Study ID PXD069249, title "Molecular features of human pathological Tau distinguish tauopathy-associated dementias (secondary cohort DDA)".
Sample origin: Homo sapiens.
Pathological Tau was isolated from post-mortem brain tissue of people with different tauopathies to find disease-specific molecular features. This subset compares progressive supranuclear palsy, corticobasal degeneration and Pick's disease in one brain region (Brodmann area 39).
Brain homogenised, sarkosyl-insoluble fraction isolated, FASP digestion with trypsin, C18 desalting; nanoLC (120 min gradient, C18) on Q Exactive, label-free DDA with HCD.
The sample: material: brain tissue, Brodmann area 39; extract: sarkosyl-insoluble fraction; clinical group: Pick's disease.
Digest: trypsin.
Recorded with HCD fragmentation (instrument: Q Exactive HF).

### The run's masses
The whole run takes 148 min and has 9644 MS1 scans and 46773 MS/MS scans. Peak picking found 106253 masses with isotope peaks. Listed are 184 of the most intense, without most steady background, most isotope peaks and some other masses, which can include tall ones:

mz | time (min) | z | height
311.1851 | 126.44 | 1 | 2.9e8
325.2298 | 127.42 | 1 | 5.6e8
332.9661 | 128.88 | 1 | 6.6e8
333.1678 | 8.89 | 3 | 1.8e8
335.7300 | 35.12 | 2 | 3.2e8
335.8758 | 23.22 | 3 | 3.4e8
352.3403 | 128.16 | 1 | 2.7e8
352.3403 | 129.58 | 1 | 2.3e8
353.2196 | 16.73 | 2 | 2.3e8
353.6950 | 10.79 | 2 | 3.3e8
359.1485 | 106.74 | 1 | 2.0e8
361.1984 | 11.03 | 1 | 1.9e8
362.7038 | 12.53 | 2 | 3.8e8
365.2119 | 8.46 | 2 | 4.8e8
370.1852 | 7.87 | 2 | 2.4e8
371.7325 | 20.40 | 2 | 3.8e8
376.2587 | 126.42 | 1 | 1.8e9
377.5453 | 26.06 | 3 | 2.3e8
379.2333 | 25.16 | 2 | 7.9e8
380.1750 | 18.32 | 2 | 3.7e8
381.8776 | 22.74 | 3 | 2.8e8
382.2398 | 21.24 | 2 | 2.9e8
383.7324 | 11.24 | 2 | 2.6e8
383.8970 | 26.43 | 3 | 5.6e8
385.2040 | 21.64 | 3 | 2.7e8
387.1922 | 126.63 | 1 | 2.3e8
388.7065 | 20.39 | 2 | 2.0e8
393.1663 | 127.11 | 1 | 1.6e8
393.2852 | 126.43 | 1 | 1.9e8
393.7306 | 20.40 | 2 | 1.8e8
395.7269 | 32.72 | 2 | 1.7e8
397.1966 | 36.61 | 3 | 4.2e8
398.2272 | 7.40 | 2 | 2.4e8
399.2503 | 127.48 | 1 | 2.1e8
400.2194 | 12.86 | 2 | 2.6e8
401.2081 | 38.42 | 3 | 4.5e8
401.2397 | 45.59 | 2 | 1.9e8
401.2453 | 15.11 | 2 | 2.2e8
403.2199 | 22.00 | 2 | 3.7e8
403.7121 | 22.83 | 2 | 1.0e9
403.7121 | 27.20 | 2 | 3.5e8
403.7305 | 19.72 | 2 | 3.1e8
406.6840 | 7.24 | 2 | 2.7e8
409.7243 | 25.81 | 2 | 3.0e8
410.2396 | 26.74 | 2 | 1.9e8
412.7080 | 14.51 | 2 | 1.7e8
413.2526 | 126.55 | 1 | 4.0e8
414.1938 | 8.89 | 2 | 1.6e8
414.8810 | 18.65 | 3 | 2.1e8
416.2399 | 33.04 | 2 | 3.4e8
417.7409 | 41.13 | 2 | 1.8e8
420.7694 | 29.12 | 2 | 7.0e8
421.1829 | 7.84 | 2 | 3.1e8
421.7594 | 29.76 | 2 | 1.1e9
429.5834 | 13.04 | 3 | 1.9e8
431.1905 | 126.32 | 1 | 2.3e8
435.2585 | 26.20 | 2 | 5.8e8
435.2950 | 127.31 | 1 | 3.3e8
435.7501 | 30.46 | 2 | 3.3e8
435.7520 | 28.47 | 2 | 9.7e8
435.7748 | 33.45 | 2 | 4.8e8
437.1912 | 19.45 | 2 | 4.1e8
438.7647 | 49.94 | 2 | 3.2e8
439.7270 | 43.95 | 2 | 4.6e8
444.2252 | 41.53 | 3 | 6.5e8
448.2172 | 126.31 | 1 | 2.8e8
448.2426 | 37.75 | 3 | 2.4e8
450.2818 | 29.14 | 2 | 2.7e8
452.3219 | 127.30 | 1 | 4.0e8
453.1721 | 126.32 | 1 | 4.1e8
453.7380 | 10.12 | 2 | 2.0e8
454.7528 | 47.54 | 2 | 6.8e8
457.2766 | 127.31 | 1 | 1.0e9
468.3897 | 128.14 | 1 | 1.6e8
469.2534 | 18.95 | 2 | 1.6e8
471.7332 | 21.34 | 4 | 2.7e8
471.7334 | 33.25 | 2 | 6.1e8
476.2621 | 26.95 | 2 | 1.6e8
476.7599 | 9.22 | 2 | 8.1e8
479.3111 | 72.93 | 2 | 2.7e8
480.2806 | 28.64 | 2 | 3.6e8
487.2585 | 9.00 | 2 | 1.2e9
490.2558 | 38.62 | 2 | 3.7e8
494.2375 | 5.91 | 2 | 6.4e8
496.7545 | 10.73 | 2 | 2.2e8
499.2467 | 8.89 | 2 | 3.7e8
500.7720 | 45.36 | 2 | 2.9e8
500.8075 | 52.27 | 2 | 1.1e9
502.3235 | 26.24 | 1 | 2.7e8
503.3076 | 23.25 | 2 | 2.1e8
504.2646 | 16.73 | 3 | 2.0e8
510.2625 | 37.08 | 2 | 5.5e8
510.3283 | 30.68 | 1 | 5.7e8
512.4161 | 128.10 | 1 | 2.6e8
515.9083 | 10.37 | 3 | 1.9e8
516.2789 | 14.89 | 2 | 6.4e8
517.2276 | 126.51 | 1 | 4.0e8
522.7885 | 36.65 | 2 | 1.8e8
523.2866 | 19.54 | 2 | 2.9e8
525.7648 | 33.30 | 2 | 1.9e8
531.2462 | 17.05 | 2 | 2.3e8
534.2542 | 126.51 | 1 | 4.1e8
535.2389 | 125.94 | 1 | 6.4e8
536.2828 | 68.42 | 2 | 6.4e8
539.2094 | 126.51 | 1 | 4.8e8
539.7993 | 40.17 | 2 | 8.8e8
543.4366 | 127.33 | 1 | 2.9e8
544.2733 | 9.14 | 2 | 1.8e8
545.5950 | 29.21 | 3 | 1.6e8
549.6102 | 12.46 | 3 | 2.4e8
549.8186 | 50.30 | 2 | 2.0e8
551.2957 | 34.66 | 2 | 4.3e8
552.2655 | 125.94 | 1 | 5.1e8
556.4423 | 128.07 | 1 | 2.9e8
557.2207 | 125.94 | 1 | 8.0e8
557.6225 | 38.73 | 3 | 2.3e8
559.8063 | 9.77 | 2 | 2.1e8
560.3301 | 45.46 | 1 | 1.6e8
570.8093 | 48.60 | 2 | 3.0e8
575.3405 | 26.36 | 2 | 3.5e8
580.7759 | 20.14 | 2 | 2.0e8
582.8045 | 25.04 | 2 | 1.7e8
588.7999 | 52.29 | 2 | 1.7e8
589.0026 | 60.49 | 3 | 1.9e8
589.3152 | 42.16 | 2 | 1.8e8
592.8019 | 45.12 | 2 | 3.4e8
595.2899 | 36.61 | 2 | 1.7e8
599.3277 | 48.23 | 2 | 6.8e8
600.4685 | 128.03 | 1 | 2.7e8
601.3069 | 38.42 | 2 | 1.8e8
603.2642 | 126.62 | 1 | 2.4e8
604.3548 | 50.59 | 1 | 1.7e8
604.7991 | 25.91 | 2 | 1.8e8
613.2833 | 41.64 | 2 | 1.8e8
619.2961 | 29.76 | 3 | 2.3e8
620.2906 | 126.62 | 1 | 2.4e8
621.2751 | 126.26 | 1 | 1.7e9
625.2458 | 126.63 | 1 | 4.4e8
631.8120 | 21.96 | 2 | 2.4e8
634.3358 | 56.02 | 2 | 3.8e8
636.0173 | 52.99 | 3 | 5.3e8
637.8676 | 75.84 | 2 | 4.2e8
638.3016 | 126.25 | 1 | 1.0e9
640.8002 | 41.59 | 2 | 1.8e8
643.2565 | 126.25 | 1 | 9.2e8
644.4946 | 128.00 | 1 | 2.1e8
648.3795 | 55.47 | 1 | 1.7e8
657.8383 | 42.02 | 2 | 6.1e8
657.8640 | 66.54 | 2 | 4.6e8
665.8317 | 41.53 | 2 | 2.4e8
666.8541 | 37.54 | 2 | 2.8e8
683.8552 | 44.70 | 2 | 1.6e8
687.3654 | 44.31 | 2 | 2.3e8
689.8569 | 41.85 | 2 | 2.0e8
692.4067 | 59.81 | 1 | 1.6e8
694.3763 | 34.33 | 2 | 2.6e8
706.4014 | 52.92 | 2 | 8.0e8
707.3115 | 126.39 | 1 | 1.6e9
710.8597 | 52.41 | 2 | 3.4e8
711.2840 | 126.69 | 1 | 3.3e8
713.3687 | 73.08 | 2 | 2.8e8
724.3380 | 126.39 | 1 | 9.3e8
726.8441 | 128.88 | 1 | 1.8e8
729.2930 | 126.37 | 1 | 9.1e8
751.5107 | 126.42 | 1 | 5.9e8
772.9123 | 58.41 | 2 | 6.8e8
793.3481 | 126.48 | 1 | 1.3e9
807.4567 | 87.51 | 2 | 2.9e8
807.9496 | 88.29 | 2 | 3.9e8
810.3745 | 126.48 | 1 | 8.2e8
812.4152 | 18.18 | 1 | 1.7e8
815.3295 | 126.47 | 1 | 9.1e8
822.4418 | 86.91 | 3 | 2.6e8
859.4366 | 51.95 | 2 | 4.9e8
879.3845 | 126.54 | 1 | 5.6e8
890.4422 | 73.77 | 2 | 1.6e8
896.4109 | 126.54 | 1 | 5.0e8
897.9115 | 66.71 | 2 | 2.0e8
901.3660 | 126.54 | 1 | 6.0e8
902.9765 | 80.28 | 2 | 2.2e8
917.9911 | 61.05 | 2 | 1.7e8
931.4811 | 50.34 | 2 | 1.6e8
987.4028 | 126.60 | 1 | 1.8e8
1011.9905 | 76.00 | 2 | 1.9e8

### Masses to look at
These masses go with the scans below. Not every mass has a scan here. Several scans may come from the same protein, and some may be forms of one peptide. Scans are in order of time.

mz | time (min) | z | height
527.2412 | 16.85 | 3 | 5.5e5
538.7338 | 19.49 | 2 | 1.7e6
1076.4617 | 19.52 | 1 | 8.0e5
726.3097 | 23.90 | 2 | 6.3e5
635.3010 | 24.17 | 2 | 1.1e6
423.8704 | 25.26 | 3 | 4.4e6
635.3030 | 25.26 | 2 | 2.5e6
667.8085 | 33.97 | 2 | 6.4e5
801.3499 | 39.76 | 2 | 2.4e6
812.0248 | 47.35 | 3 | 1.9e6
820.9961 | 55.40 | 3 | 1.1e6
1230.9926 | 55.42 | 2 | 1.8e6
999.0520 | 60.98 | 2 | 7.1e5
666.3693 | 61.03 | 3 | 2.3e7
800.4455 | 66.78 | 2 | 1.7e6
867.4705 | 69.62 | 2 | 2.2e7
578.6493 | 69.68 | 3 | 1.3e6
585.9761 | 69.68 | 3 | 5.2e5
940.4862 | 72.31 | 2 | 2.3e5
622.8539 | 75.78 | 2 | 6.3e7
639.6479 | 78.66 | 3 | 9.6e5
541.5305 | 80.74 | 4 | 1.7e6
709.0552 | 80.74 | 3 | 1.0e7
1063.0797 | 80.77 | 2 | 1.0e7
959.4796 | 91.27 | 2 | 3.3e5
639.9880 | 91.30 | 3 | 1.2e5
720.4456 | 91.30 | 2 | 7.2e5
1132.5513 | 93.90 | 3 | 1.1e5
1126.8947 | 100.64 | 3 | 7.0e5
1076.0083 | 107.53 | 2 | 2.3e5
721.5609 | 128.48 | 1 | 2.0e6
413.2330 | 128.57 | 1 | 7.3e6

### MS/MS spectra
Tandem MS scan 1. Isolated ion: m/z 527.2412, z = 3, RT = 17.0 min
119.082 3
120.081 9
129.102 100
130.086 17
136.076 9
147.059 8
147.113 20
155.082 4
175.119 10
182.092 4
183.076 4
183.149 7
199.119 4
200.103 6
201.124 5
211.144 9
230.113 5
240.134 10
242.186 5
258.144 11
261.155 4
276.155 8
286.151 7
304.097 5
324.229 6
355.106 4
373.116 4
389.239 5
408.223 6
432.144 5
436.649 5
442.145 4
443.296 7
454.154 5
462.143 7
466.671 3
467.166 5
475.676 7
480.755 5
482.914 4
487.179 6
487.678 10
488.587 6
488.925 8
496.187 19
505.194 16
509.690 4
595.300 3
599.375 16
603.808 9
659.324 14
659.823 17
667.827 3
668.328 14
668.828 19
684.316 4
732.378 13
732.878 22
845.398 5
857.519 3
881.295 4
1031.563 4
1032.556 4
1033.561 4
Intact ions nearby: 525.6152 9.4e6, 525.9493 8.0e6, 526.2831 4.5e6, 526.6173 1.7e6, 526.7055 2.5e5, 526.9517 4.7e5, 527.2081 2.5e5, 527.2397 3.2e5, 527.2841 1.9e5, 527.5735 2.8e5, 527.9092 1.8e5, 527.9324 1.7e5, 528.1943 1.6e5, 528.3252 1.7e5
Ions assigned: 147.11: y1, 443.30: y4, 845.40: y8, 230.11: b2, 129.10: y1-H2O, 130.09: y1-NH3, 120.08: Imm-F
Peptide matches:
* TQSPC(+71.04)FGDDDPAKK [90%]
Source protein: Secernin-1 (SCRN1, Q12765)

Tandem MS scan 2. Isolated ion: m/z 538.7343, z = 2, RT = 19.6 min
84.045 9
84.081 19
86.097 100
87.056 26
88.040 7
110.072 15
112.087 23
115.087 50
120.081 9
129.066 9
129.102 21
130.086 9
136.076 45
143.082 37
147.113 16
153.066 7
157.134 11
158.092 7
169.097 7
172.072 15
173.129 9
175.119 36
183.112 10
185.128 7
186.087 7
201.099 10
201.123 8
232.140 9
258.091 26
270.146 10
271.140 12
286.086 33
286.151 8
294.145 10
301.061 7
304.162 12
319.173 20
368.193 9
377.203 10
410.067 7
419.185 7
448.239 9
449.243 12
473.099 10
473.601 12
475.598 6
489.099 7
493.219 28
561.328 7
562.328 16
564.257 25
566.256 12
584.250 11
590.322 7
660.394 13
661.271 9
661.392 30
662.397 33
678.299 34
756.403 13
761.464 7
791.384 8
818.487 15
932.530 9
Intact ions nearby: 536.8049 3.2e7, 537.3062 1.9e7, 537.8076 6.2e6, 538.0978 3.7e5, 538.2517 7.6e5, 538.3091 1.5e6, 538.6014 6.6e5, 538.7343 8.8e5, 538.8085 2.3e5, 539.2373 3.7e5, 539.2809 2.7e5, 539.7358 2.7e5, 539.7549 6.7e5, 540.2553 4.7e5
Ions assigned: 175.12: y1, 232.14: y2, 319.17: y3, 493.22: y4, 564.26: y5, 678.30: y6, 791.38: y7, 286.09: b2, 584.25: b5, 158.09: y1-NH3, 661.27: y6-NH3, 84.05: a1, 258.09: a2, 86.10: Imm-L/I, 87.06: Imm-N, 112.09: Imm-R-NH3
Peptide matches:
* (-17.03)-QC(+71.04)LNAC(+71.04)SGR [99%]
Source protein: Tenascin-R (TNR, Q92752)

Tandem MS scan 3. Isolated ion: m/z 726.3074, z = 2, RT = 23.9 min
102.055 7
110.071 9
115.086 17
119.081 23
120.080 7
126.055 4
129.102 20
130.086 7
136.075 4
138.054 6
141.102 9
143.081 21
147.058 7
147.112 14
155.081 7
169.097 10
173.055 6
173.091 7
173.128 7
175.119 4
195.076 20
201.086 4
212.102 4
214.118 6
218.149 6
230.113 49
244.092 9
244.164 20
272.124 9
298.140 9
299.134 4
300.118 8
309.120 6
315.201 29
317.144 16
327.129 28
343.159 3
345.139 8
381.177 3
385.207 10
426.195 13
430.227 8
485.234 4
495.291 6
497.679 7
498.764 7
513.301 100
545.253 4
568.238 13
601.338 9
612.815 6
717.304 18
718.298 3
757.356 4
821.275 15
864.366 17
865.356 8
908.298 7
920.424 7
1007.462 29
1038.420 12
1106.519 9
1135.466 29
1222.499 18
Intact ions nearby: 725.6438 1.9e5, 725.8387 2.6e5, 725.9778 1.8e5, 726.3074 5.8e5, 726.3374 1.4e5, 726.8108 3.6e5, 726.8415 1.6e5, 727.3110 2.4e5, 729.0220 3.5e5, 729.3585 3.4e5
Against scan 1, the neutral mass is about 128.10 Da lighter. The peaks in common include scan 1's b2 and y1. Moved by the same mass: that scan's y4 to 315.20 (y3 here), y8 to 717.30 (y7 here).
Ions assigned: 147.11: y1, 218.15: y2, 315.20: y3, 430.23: y4, 545.25: y5, 717.30: y7, 864.37: y8, 1038.42: y9, 1135.47: y10, 568.24: y10²⁺, 1222.50: y11, 230.11: b2, 317.14: b3, 129.10: y1-H2O, 130.09: y1-NH3, 212.10: b2-H2O, 299.13: b3-H2O, 300.12: b3-NH3, 120.08: Imm-F
Peptide matches:
* TQSPC(+71.04)FGDDDPAK [99%]
Source protein: Secernin-1 (SCRN1, Q12765)
Probably mixed in: GDATVSYEDPPTAK/2 at m/z 725.84, with 173.06: b2, 244.09: b3, 345.14: b4, 513.30: y5, 1007.46: y9

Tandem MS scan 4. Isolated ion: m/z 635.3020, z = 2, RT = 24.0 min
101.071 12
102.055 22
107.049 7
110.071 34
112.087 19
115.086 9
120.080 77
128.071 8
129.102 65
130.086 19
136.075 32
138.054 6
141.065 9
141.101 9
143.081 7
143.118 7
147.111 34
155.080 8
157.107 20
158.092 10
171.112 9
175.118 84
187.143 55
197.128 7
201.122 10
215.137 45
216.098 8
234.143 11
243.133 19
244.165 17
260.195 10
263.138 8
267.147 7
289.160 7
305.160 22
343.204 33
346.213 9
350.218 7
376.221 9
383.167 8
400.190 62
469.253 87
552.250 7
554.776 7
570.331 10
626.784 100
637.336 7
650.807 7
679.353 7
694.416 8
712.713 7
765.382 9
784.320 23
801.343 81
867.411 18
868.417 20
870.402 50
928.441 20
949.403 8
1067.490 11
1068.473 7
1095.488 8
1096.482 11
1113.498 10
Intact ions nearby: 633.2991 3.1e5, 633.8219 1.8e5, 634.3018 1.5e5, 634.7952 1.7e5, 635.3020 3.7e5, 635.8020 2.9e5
Ions assigned: 175.12: y1, 469.25: y3, 870.40: y7, 1113.50: y9, 400.19: b3, 801.34: b7, 1095.49: b9, 157.11: y1-H2O, 158.09: y1-NH3, 305.16: y2-NH3, 1096.48: y9-NH3, 383.17: b3-NH3, 784.32: b7-NH3, 1067.49: a9, 626.78: prec-NH3²⁺, 101.07: Imm-Q, 112.09: Imm-R-NH3, 120.08: Imm-F
Peptide matches:
* RQN(+0.98)GQTDFFR [45%]
* anything else [55%]
Source protein: Tenascin-R (TNR, Q92752), if the peptide is right

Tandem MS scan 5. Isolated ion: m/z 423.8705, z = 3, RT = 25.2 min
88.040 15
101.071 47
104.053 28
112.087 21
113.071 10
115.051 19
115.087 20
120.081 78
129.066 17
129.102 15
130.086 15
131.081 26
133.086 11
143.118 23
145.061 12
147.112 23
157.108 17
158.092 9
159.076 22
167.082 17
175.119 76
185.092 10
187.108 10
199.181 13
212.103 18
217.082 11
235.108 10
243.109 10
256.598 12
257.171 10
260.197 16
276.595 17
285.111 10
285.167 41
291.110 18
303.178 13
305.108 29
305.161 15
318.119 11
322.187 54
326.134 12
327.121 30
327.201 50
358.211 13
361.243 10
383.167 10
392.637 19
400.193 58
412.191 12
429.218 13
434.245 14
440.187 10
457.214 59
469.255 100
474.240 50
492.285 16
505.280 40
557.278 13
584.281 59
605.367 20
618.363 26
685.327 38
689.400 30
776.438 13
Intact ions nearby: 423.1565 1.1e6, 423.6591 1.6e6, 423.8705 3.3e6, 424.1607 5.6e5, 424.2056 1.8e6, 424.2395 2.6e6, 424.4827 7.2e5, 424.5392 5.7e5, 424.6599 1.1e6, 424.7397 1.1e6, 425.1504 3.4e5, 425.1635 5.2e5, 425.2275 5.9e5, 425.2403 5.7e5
Ions assigned: 175.12: y1, 322.19: y2, 469.26: y3, 584.28: y4, 685.33: y5, 285.17: b2, 400.19: b3, 457.21: b4, 157.11: y1-H2O, 158.09: y1-NH3, 305.16: y2-NH3, 383.17: b3-NH3, 440.19: b4-NH3, 257.17: a2, 429.22: a4, 88.04: Imm-D, 101.07: Imm-Q, 112.09: Imm-R-NH3, 120.08: Imm-F
Peptide matches:
* RQN(+0.98)GQTDFFR [98%]
Source protein: Tenascin-R (TNR, Q92752)

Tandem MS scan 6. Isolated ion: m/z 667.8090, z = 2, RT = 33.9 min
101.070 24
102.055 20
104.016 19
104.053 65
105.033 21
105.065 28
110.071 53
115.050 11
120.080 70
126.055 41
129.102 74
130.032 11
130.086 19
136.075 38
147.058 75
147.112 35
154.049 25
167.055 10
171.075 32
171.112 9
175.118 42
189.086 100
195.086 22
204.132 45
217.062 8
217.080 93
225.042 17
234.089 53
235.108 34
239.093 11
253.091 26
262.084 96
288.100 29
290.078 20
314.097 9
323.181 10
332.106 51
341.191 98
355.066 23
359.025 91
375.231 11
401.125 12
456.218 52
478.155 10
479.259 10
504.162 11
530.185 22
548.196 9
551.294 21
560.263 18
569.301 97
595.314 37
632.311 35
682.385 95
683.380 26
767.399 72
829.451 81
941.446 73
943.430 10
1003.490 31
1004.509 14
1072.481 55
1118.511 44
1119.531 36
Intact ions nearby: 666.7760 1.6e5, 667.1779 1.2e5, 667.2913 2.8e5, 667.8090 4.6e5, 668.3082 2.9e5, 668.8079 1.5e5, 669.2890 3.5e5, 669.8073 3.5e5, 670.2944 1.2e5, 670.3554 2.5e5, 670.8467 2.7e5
Ions assigned: 147.11: y1, 204.13: y2, 341.19: y3, 456.22: y4, 569.30: y5, 682.39: y6, 829.45: y7, 1003.49: y8, 1118.51: y9, 217.08: b2, 332.11: b3, 129.10: y1-H2O, 130.09: y1-NH3, 323.18: y3-H2O, 551.29: y5-H2O, 314.10: b3-H2O, 189.09: a2, 195.09: internal-HG, 253.09: internal-DH, 262.08: internal-DC(+71.04)-CO, 290.08: internal-DC(+71.04), 479.26: internal-ILDH, 102.06: Imm-E, 110.07: Imm-H, 120.08: Imm-F
Peptide matches:
* SEDC(+71.04)FILDHGK [99%]
Source protein: Gelsolin (GSN, P06396)

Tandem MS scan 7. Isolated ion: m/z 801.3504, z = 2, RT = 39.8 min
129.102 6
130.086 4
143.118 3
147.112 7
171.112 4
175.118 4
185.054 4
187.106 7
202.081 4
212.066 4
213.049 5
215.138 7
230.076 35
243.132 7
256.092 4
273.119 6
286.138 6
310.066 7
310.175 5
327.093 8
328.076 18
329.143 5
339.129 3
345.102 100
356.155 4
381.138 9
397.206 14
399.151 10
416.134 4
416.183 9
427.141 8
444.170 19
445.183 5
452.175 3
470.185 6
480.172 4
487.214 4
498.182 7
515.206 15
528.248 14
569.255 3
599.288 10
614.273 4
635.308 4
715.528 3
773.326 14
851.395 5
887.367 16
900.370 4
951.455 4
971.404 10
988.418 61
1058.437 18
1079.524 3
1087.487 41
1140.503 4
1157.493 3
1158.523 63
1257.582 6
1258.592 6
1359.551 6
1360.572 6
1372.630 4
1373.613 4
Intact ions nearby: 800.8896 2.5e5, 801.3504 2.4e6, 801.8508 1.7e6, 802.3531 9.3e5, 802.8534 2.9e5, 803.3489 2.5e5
Ions assigned: 147.11: y1, 310.18: y2, 397.21: y3, 528.25: y4, 599.29: y5, 773.33: y6, 887.37: y7, 988.42: y8, 1087.49: y9, 1158.52: y10, 1257.58: y11, 230.08: b2, 345.10: b3, 444.17: b4, 515.21: b5, 614.27: b6, 129.10: y1-H2O, 130.09: y1-NH3, 1140.50: y10-H2O, 212.07: b2-H2O, 213.05: b2-NH3, 327.09: b3-H2O, 328.08: b3-NH3, 427.14: b4-NH3, 498.18: b5-NH3, 202.08: a2, 487.21: a5, 143.12: internal-VA-CO, 171.11: internal-VA, 286.14: internal-DVA, 329.14: internal-NDV, 1258.59: y11 isotope
Peptide matches:
* DNDVAVTNC(+71.04)AMSYK [99%]
Source protein: Tenascin-R (TNR, Q92752)

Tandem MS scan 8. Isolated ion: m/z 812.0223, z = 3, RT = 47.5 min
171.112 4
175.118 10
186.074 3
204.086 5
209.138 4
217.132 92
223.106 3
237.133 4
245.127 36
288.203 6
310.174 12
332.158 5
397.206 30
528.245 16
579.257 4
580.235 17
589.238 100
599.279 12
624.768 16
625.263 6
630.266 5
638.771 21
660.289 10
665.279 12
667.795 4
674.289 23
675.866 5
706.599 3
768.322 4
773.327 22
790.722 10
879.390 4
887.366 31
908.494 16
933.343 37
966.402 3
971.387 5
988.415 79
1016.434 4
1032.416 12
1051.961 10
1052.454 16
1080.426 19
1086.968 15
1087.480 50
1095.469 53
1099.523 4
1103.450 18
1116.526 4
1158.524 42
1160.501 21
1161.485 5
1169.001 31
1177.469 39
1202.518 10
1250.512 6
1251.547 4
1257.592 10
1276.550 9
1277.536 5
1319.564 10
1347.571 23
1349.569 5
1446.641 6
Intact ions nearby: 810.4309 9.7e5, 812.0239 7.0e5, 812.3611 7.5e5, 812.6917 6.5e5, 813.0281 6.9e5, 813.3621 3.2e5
Relative to scan 7, the neutral mass is about 832.36 Da heavier. Shared peaks include that scan's y4, y5, y6, y7, y8, y9, y10 and y11. Shifted by that mass: scan 7's b3 to 1177.47 (b10 here), b5 to 1347.57 (b12 here), b6 to 1446.64 (b13 here).
Ions assigned: 310.17: y2, 397.21: y3, 528.25: y4, 599.28: y5, 773.33: y6, 887.37: y7, 988.42: y8, 1087.48: y9, 1158.52: y10, 1257.59: y11, 879.39: y15²⁺, 1051.96: y18²⁺, 1095.47: y19²⁺, 1169.00: y20²⁺, 245.13: b2, 332.16: b3, 1177.47: b10, 589.24: b10²⁺, 638.77: b11²⁺, 1347.57: b12, 674.29: b12²⁺, 1446.64: b13, 971.39: y8-NH3, 580.24: b10-H2O²⁺, 665.28: b12-H2O²⁺, 217.13: a2, 171.11: internal-VA, 1052.45: y18²⁺ isotope
Peptide matches:
* PFSTEDRDNDVAVTNC(+71.04)AMSYK [99%]
Source protein: Tenascin-R (TNR, Q92752)

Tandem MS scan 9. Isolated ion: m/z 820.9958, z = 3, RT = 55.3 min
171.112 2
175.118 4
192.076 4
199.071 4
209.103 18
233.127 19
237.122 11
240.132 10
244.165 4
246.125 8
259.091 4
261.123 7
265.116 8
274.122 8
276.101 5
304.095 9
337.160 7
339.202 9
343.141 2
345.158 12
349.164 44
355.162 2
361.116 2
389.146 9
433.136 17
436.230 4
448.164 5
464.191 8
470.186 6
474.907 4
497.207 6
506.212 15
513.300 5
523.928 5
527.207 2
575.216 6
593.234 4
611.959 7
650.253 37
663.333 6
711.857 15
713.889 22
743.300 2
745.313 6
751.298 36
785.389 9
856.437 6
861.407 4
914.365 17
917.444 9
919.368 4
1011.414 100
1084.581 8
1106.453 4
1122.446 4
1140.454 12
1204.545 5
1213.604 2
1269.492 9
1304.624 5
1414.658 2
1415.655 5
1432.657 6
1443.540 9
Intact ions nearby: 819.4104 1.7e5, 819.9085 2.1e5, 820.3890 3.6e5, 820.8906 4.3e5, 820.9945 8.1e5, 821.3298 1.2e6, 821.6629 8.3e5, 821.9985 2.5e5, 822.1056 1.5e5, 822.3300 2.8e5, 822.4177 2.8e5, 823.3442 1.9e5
Ions assigned: 175.12: y1, 349.16: y2, 464.19: y3, 593.23: y4, 650.25: y5, 751.30: y6, 914.37: y7, 1011.41: y8, 506.21: y8²⁺, 1140.45: y9, 1269.49: y10, 1443.54: y11, 171.11: b2, 345.16: b3, 745.31: b7, 919.37: b8, 575.22: y4-H2O, 497.21: y8-H2O²⁺, 1122.45: y9-H2O, 233.13: internal-PY-CO, 237.12: internal-YT-CO, 246.13: internal-C(+71.04)V-CO, 259.09: internal-EE, 261.12: internal-PY, 265.12: internal-YT, 274.12: internal-C(+71.04)V, 276.10: internal-EC(+71.04)-CO, 304.10: internal-EC(+71.04), 361.12: internal-GEC(+71.04), 389.15: internal-C(+71.04)VD, 433.14: internal-C(+71.04)EE, 448.16: internal-C(+71.04)VC(+71.04)
Peptide matches:
* GLC(+71.04)VDGEC(+71.04)VC(+71.04)EEPYTGEDC(+71.04)R [99%]
Source protein: Tenascin-R (TNR, Q92752)

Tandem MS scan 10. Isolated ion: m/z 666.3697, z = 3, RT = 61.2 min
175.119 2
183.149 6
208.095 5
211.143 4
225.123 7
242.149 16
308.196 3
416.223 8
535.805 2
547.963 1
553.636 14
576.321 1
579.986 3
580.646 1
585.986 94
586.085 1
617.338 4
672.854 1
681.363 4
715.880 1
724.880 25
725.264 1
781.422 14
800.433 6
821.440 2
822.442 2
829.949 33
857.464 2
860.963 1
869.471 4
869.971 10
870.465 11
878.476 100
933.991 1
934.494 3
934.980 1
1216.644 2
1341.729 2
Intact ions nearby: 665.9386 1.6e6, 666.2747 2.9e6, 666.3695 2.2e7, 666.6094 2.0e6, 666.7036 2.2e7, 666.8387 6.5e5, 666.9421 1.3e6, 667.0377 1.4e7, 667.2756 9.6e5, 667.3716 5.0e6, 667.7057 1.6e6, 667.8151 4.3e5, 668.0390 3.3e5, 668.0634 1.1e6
Ions assigned: 175.12: y1, 416.22: y4, 535.81: y10²⁺, 617.34: y11²⁺, 681.36: y12²⁺, 724.88: y13²⁺, 781.42: y14²⁺, 829.95: y15²⁺, 553.64: y15³⁺, 878.48: y16²⁺, 585.99: y16³⁺, 242.15: b2, 1216.64: y11-NH3, 672.85: y12-NH3²⁺, 715.88: y13-H2O²⁺, 821.44: y15-NH3²⁺, 869.47: y16-H2O²⁺, 869.97: y16-NH3²⁺, 933.99: y17-NH3²⁺, 225.12: b2-NH3, 183.15: internal-PL-CO, 211.14: internal-PL, 308.20: internal-PPL, 870.47: y16-NH3²⁺ isotope, 934.49: y17-NH3²⁺ isotope
Peptide matches:
* LQPPLSQYSVQALRPGSR [99%]
Source protein: Tenascin-R (TNR, Q92752)

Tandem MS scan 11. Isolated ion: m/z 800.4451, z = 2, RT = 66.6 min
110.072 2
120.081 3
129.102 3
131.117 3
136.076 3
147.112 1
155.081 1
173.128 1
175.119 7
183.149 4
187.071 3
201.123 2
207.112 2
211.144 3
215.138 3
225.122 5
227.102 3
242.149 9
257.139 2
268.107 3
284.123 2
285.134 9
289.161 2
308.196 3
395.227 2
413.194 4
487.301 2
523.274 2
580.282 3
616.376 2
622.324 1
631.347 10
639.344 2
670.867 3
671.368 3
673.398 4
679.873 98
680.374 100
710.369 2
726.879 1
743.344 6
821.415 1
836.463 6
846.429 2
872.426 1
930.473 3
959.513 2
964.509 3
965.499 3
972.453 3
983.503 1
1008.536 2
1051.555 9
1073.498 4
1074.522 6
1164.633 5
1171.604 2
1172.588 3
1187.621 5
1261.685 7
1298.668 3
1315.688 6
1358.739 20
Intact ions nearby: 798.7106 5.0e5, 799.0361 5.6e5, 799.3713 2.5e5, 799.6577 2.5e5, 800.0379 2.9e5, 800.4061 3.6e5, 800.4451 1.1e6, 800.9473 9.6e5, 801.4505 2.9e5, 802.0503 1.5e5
Compared with scan 10, this peptide measures about 397.21 Da lighter. Recurring here: scan 10's b2 and y1. Moved by the same mass, divided by the ion's charge: scan 10's y15²⁺ to 631.35 (y11²⁺ here), y16²⁺ to 679.87 (y12²⁺ here).
Ions assigned: 175.12: y1, 487.30: y4, 673.40: y6, 836.46: y7, 1051.56: y9, 1164.63: y10, 1261.69: y11, 631.35: y11²⁺, 1358.74: y12, 679.87: y12²⁺, 242.15: b2, 670.87: y12-H2O²⁺, 225.12: b2-NH3, 173.13: internal-LS-CO, 183.15: internal-PL-CO, 201.12: internal-LS, 211.14: internal-PL, 308.20: internal-PPL, 395.23: internal-PPLS, 136.08: Imm-Y, 671.37: y12-H2O²⁺ isotope, 680.37: y12²⁺ isotope
Peptide matches:
* LQPPLSQYSVQALR [99%]
Source protein: Tenascin-R (TNR, Q92752)

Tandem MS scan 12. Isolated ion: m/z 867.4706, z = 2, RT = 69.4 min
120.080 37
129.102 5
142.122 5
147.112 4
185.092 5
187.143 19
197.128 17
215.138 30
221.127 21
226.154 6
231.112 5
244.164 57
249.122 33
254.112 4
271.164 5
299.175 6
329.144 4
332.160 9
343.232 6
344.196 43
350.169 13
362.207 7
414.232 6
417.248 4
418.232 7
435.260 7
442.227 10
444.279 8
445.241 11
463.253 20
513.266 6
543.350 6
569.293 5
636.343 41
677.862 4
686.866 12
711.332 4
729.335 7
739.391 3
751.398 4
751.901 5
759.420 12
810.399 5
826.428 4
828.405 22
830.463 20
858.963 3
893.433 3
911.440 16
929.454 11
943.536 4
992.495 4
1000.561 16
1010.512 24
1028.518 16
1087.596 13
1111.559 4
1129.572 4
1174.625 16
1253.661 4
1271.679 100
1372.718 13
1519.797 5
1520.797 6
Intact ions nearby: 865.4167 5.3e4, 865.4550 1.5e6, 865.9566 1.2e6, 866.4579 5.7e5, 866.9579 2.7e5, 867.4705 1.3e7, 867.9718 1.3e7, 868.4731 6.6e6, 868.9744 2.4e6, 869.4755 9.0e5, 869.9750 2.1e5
Ions assigned: 147.11: y1, 244.16: y2, 343.23: y3, 444.28: y4, 543.35: y5, 759.42: y7, 830.46: y8, 943.54: y9, 1000.56: y10, 1087.60: y11, 1174.63: y12, 1271.68: y13, 636.34: y13²⁺, 1372.72: y14, 686.87: y14²⁺, 1519.80: y15, 215.14: b2, 362.21: b3, 463.25: b4, 129.10: y1-H2O, 226.15: y2-H2O, 1253.66: y13-H2O, 677.86: y14-H2O²⁺, 751.40: y15-H2O²⁺, 197.13: b2-H2O, 344.20: b3-H2O, 445.24: b4-H2O, 187.14: a2, 435.26: a4, 185.09: internal-PS, 221.13: internal-TF-CO, 231.11: internal-TF-H2O, 249.12: internal-TF, 329.14: internal-PSSG, 332.16: internal-TFT-H2O, 350.17: internal-TFT, 442.23: internal-PSSGI, 513.27: internal-PSSGIA, 120.08: Imm-F, 751.90: y15-H2O²⁺ isotope, 1520.80: y15 isotope
Peptide matches:
* ITFTPSSGIASEVTVPK [99%]
Source protein: Tenascin-R (TNR, Q92752)

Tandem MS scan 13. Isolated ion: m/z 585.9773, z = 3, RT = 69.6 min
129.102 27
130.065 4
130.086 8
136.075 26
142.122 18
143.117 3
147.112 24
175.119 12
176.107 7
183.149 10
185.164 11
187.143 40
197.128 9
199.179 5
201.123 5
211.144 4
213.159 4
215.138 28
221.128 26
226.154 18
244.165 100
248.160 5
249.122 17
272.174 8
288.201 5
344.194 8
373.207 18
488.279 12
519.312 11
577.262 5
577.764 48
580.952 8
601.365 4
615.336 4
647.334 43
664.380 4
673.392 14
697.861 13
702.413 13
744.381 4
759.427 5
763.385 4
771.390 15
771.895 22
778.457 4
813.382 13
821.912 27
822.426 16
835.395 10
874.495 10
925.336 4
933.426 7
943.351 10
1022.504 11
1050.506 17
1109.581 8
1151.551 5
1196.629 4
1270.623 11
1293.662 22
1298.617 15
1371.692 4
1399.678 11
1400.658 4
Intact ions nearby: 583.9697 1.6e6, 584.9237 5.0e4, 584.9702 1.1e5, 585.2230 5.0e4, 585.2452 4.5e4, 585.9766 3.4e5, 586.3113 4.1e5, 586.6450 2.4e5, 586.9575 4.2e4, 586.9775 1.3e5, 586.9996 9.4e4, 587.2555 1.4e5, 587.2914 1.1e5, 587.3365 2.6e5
Ions assigned: -
Peptide matches: no confident match

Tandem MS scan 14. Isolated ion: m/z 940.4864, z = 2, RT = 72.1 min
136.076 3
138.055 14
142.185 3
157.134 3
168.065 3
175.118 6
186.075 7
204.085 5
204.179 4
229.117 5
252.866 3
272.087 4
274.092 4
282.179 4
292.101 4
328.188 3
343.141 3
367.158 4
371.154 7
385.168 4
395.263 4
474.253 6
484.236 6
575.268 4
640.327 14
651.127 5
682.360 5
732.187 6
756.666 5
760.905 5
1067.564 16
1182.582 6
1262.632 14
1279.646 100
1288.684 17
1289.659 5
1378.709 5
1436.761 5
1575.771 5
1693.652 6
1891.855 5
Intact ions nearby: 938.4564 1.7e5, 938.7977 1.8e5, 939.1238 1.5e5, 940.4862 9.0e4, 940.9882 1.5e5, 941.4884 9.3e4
Ions assigned: 175.12: y1, 1067.56: y9, 1182.58: y10, 1279.65: y11, 640.33: y11²⁺, 1378.71: y12, 229.12: b2, 1262.63: y11-NH3, 385.17: b4-H2O, 484.24: b5-H2O
Peptide matches:
* LDSSVVPN(+0.98)TVTEFTITR [90%]
Source protein: Tenascin-R (TNR, Q92752)

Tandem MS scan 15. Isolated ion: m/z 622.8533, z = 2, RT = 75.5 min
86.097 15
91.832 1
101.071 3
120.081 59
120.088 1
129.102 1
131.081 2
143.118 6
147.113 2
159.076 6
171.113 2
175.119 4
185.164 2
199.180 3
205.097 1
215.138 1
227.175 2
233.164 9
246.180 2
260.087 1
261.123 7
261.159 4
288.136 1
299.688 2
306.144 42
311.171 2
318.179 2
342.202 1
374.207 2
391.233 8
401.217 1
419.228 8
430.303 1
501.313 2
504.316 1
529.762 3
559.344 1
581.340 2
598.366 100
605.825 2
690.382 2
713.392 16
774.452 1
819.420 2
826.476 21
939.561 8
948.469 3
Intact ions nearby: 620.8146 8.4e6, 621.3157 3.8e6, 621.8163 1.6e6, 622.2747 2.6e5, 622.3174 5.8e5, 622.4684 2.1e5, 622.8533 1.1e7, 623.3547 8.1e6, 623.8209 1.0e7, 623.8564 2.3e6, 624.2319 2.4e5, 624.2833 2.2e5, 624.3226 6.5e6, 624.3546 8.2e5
Ions assigned: -
Peptide matches: unassigned

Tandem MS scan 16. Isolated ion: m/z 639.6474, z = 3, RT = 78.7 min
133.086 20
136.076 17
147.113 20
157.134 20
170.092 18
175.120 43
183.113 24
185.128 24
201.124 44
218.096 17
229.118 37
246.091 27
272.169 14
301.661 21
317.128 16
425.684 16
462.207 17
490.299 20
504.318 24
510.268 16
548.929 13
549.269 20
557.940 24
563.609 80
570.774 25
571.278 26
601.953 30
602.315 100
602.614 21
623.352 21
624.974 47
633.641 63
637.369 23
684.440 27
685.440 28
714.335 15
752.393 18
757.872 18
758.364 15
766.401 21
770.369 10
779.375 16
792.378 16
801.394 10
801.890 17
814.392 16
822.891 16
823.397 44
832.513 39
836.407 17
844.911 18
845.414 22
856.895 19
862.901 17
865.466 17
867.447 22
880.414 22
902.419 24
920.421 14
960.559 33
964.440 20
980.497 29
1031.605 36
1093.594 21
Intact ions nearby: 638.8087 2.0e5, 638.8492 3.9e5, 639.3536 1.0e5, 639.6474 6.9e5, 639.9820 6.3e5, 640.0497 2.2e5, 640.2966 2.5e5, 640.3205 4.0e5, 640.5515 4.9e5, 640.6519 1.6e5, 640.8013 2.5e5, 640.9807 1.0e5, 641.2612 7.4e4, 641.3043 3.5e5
Ions assigned: -
Peptide matches: none found

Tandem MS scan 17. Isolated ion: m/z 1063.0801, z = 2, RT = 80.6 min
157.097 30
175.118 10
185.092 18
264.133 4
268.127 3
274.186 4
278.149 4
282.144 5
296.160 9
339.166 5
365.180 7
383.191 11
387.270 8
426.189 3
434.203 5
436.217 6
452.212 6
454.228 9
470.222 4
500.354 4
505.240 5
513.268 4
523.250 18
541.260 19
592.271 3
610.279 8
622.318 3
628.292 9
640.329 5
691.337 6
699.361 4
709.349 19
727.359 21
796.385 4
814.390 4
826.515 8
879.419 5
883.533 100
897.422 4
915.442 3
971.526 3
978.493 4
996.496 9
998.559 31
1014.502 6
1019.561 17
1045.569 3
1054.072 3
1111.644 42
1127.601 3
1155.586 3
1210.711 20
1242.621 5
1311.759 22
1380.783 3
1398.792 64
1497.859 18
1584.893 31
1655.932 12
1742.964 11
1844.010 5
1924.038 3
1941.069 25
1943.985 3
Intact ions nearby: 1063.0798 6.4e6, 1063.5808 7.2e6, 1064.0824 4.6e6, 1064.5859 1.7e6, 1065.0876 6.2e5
Ions assigned: 175.12: y1, 274.19: y2, 387.27: y3, 500.35: y4, 826.52: y7, 883.53: y8, 998.56: y9, 1111.64: y10, 1210.71: y11, 1311.76: y12, 1398.79: y13, 1497.86: y14, 1584.89: y15, 1655.93: y16, 1742.96: y17, 1844.01: y18, 1941.07: y19, 1019.56: y20²⁺, 185.09: b2, 282.14: b3, 383.19: b4, 470.22: b5, 541.26: b6, 628.29: b7, 727.36: b8, 814.39: b9, 915.44: b10, 1014.50: b11, 1127.60: b12, 1242.62: b13, 1380.78: y13-H2O, 1924.04: y19-NH3, 264.13: b3-H2O, 365.18: b4-H2O, 452.21: b5-H2O, 523.25: b6-H2O, 610.28: b7-H2O, 709.35: b8-H2O, 796.39: b9-H2O, 897.42: b10-H2O, 996.50: b11-H2O, 157.10: a2, 513.27: a6, 699.36: a8, 1054.07: prec-H2O²⁺, 278.15: internal-PPT-H2O, 296.16: internal-PPT, 454.23: internal-PPTSA
Peptide matches:
* SPPTSASVSTVIDGPTQILVR [99%]
Source protein: Tenascin-R (TNR, Q92752)

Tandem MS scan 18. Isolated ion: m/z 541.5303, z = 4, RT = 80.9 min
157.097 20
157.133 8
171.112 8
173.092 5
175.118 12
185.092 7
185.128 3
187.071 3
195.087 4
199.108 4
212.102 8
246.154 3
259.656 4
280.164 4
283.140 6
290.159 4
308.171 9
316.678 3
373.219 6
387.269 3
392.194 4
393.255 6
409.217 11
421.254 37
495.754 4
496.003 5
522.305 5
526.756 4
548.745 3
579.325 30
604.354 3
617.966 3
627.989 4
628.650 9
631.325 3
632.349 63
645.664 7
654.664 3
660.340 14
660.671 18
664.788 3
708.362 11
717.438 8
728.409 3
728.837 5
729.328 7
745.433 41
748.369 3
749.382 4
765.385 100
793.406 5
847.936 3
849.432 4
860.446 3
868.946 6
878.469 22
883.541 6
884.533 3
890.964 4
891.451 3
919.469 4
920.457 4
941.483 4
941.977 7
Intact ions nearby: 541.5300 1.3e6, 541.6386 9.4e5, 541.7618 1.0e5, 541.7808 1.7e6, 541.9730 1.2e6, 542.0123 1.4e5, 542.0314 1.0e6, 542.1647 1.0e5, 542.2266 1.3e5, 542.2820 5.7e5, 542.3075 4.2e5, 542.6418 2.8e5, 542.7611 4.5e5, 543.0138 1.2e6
Ions assigned: -
Peptide matches: none found

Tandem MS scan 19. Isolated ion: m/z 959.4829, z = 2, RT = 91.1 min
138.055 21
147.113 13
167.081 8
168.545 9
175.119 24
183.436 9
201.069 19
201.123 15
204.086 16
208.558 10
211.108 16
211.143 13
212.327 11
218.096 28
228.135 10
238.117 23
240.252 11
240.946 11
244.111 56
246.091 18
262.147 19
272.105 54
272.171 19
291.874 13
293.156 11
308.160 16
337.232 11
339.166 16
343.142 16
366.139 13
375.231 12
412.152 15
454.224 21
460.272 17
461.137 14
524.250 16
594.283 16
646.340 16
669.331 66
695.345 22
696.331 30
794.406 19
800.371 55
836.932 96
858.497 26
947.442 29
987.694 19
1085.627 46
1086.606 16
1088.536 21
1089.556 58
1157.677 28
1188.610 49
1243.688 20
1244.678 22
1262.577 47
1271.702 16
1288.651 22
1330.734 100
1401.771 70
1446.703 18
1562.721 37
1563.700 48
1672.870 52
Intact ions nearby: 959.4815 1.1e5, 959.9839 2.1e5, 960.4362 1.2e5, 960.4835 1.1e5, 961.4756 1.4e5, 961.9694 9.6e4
Ions assigned: 175.12: y1, 262.15: y2, 375.23: y3, 858.50: y7, 1085.63: y9, 1243.69: y11, 1330.73: y12, 1401.77: y13, 1672.87: y15, 836.93: y15²⁺, 246.09: b2, 343.14: b3, 218.10: a2
Peptide matches:
* AC(+71.04)PC(+71.04)ASSAQVLQELLSR [99%]
Source protein: Tenascin-R (TNR, Q92752)
Probably mixed in: EVQGNESDLFMSYFPR/2 at m/z 959.94, with 272.17: y2, 669.33: y5, 800.37: y6, 947.44: y7, 1262.58: y10

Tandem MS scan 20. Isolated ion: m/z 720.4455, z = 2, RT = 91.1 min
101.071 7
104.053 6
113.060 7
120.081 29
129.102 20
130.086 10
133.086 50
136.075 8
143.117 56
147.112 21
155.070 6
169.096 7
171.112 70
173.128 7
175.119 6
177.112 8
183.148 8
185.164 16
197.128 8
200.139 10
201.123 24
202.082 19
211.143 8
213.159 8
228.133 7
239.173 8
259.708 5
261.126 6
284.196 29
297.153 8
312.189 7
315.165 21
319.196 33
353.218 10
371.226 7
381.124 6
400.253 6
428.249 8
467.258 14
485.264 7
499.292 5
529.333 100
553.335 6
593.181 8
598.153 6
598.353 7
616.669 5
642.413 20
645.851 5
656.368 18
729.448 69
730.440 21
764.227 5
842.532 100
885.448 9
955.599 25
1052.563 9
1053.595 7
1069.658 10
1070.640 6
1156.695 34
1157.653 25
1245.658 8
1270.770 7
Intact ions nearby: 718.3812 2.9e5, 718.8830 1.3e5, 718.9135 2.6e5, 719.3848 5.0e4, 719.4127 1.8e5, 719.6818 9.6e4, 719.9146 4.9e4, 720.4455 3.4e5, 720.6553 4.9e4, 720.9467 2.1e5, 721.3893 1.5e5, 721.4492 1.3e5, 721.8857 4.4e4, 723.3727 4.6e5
Ions assigned: 147.11: y1, 319.20: y3, 529.33: y5, 642.41: y6, 729.45: y7, 842.53: y8, 1069.66: y10, 1156.70: y11, 171.11: b2, 284.20: b3, 371.23: b4, 485.26: b5, 598.35: b6, 129.10: y1-H2O, 130.09: y1-NH3, 200.14: y2-H2O, 201.12: y2-NH3, 353.22: b4-H2O, 467.26: b5-H2O, 143.12: a2, 183.15: internal-LP-CO, 185.16: internal-VI-CO, 202.08: internal-SN, 211.14: internal-LP, 213.16: internal-VI, 228.13: internal-NI, 297.15: internal-ISN-H2O, 312.19: internal-PIT, 315.17: internal-ISN, 428.25: internal-ISNI
Peptide matches:
* AVISNILSLPITAK [99%]
Source protein: Tenascin-R (TNR, Q92752)

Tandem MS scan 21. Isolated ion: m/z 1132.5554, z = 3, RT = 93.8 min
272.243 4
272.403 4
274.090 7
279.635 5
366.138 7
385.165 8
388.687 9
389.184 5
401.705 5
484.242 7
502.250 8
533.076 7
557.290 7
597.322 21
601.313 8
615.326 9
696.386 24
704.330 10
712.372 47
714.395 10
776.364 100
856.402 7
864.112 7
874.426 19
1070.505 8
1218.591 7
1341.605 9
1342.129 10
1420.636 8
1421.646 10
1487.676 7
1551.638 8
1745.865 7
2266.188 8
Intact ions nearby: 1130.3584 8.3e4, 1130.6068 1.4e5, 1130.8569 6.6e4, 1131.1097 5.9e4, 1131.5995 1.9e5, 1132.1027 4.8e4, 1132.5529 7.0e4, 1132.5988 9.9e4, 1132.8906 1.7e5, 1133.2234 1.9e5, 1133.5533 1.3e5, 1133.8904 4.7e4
Ions assigned: 776.36: y7, 388.69: y7²⁺, 1218.59: y11, 1420.64: y13, 1341.61: y26²⁺, 502.25: b5, 615.33: b6, 714.40: b7, 1745.87: b18, 1487.68: y14-CH4SO, 484.24: b5-H2O, 597.32: b6-H2O, 696.39: b7-H2O, 385.17: internal-PGTE, 389.18: internal-SAVM, 1421.65: y13 isotope
Peptide matches:
* ATLTDLVPGTEYGVGISAVMN(+0.98)SQQSVPATM(+15.99)NAR [35%]
* anything else [65%]
Source protein: Tenascin-R (TNR, Q92752), if the peptide is right

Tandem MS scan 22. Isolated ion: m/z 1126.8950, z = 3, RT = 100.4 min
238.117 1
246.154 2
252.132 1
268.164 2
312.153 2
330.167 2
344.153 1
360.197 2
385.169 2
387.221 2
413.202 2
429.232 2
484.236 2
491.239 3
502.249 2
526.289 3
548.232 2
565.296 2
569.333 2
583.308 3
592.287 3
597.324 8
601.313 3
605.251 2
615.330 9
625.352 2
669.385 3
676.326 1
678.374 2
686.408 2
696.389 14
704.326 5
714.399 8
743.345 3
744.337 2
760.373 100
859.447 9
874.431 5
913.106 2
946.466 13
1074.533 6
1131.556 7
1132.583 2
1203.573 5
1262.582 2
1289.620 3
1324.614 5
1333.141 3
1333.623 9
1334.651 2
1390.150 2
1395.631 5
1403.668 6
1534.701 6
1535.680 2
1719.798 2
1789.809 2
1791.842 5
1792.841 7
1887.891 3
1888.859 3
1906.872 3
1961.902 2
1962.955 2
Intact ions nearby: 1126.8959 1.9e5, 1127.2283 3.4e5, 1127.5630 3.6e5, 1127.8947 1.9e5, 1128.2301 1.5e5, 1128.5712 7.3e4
Ions assigned: 246.15: y2, 360.20: y3, 491.24: y4, 592.29: y5, 760.37: y7, 859.45: y8, 946.47: y9, 1074.53: y10, 1289.62: y12, 1403.67: y13, 1534.70: y14, 1791.84: y17, 1333.14: y26²⁺, 387.22: b4, 502.25: b5, 615.33: b6, 714.40: b7, 743.35: y7-NH3, 1887.89: y18-NH3, 1324.61: y26-NH3²⁺, 268.16: b3-H2O, 484.24: b5-H2O, 597.32: b6-H2O, 696.39: b7-H2O, 686.41: a7, 344.15: internal-SQQ, 385.17: internal-PGTE, 429.23: internal-TDLV, 548.23: internal-PGTEY, 605.25: internal-PGTEYG, 1792.84: y17 isotope
Peptide matches:
* ATLTDLVPGTEYGVGISAVMNSQQSVPATMNAR [99%]
Source protein: Tenascin-R (TNR, Q92752)

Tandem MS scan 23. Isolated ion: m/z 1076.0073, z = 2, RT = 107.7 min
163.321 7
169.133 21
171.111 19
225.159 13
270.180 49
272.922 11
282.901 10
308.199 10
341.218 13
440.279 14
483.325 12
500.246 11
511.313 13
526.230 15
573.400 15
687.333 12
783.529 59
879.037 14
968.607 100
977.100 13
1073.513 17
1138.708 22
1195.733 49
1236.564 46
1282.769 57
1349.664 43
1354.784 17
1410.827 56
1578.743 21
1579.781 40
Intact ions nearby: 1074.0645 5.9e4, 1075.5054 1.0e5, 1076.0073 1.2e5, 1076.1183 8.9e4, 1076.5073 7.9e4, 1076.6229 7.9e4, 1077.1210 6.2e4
Ions assigned: -
Peptide matches: unknown

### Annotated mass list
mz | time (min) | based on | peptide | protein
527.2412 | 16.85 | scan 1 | TQSPC(+71.04)FGDDDPAKK | SCRN1
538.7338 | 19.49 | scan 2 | (-17.03)-QC(+71.04)LNAC(+71.04)SGR | TNR
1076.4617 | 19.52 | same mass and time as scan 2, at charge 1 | (-17.03)-QC(+71.04)LNAC(+71.04)SGR | TNR
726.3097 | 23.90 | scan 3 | TQSPC(+71.04)FGDDDPAK | SCRN1
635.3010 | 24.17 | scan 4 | RQN(+0.98)GQTDFFR (only a guess) | TNR, if the peptide is right
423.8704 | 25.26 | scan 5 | RQN(+0.98)GQTDFFR | TNR
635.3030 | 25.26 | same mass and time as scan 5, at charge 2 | RQN(+0.98)GQTDFFR | TNR
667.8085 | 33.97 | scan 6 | SEDC(+71.04)FILDHGK | GSN
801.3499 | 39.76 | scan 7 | DNDVAVTNC(+71.04)AMSYK | TNR
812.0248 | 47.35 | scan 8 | PFSTEDRDNDVAVTNC(+71.04)AMSYK | TNR
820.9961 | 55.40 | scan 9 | GLC(+71.04)VDGEC(+71.04)VC(+71.04)EEPYTGEDC(+71.04)R | TNR
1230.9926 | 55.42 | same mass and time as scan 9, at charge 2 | GLC(+71.04)VDGEC(+71.04)VC(+71.04)EEPYTGEDC(+71.04)R | TNR
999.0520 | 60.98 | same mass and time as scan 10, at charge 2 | LQPPLSQYSVQALRPGSR | TNR
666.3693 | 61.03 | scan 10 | LQPPLSQYSVQALRPGSR | TNR
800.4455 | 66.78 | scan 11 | LQPPLSQYSVQALR | TNR
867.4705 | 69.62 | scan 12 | ITFTPSSGIASEVTVPK | TNR
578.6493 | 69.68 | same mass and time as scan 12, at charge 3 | ITFTPSSGIASEVTVPK | TNR
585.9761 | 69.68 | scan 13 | no label | -
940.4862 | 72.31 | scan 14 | LDSSVVPN(+0.98)TVTEFTITR | TNR
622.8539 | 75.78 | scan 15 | no label | -
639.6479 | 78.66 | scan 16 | no label | -
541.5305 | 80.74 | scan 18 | no label | -
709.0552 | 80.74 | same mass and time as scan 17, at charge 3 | SPPTSASVSTVIDGPTQILVR | TNR
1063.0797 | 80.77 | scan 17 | SPPTSASVSTVIDGPTQILVR | TNR
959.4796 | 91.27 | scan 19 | AC(+71.04)PC(+71.04)ASSAQVLQELLSR | TNR
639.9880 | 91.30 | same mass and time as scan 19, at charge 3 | AC(+71.04)PC(+71.04)ASSAQVLQELLSR | TNR
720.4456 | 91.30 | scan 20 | AVISNILSLPITAK | TNR
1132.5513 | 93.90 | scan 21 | ATLTDLVPGTEYGVGISAVMN(+0.98)SQQSVPATM(+15.99)NAR (only a guess) | TNR, if the peptide is right
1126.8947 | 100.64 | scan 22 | ATLTDLVPGTEYGVGISAVMNSQQSVPATMNAR | TNR
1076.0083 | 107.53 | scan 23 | no label | -
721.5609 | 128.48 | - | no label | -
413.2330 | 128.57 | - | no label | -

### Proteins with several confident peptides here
- Scans 1 and 3: 2 peptides of Secernin-1 (SCRN1, Q12765). These scans cover residues 320-333 of its 414 residues.
- Scans 2, 5, 7, 8, 9, 10, 11, 12, 14, 17, 19, 20 and 22: 13 peptides of Tenascin-R (TNR, Q92752). These scans cover residues 124-140, 243-262, 296-304, 397-410, 493-513, 552-569, 651-683, 718-734, 906-922, 1183-1192 and 1275-1295 of its 1358 residues. Scans 4 and 21 may belong here too.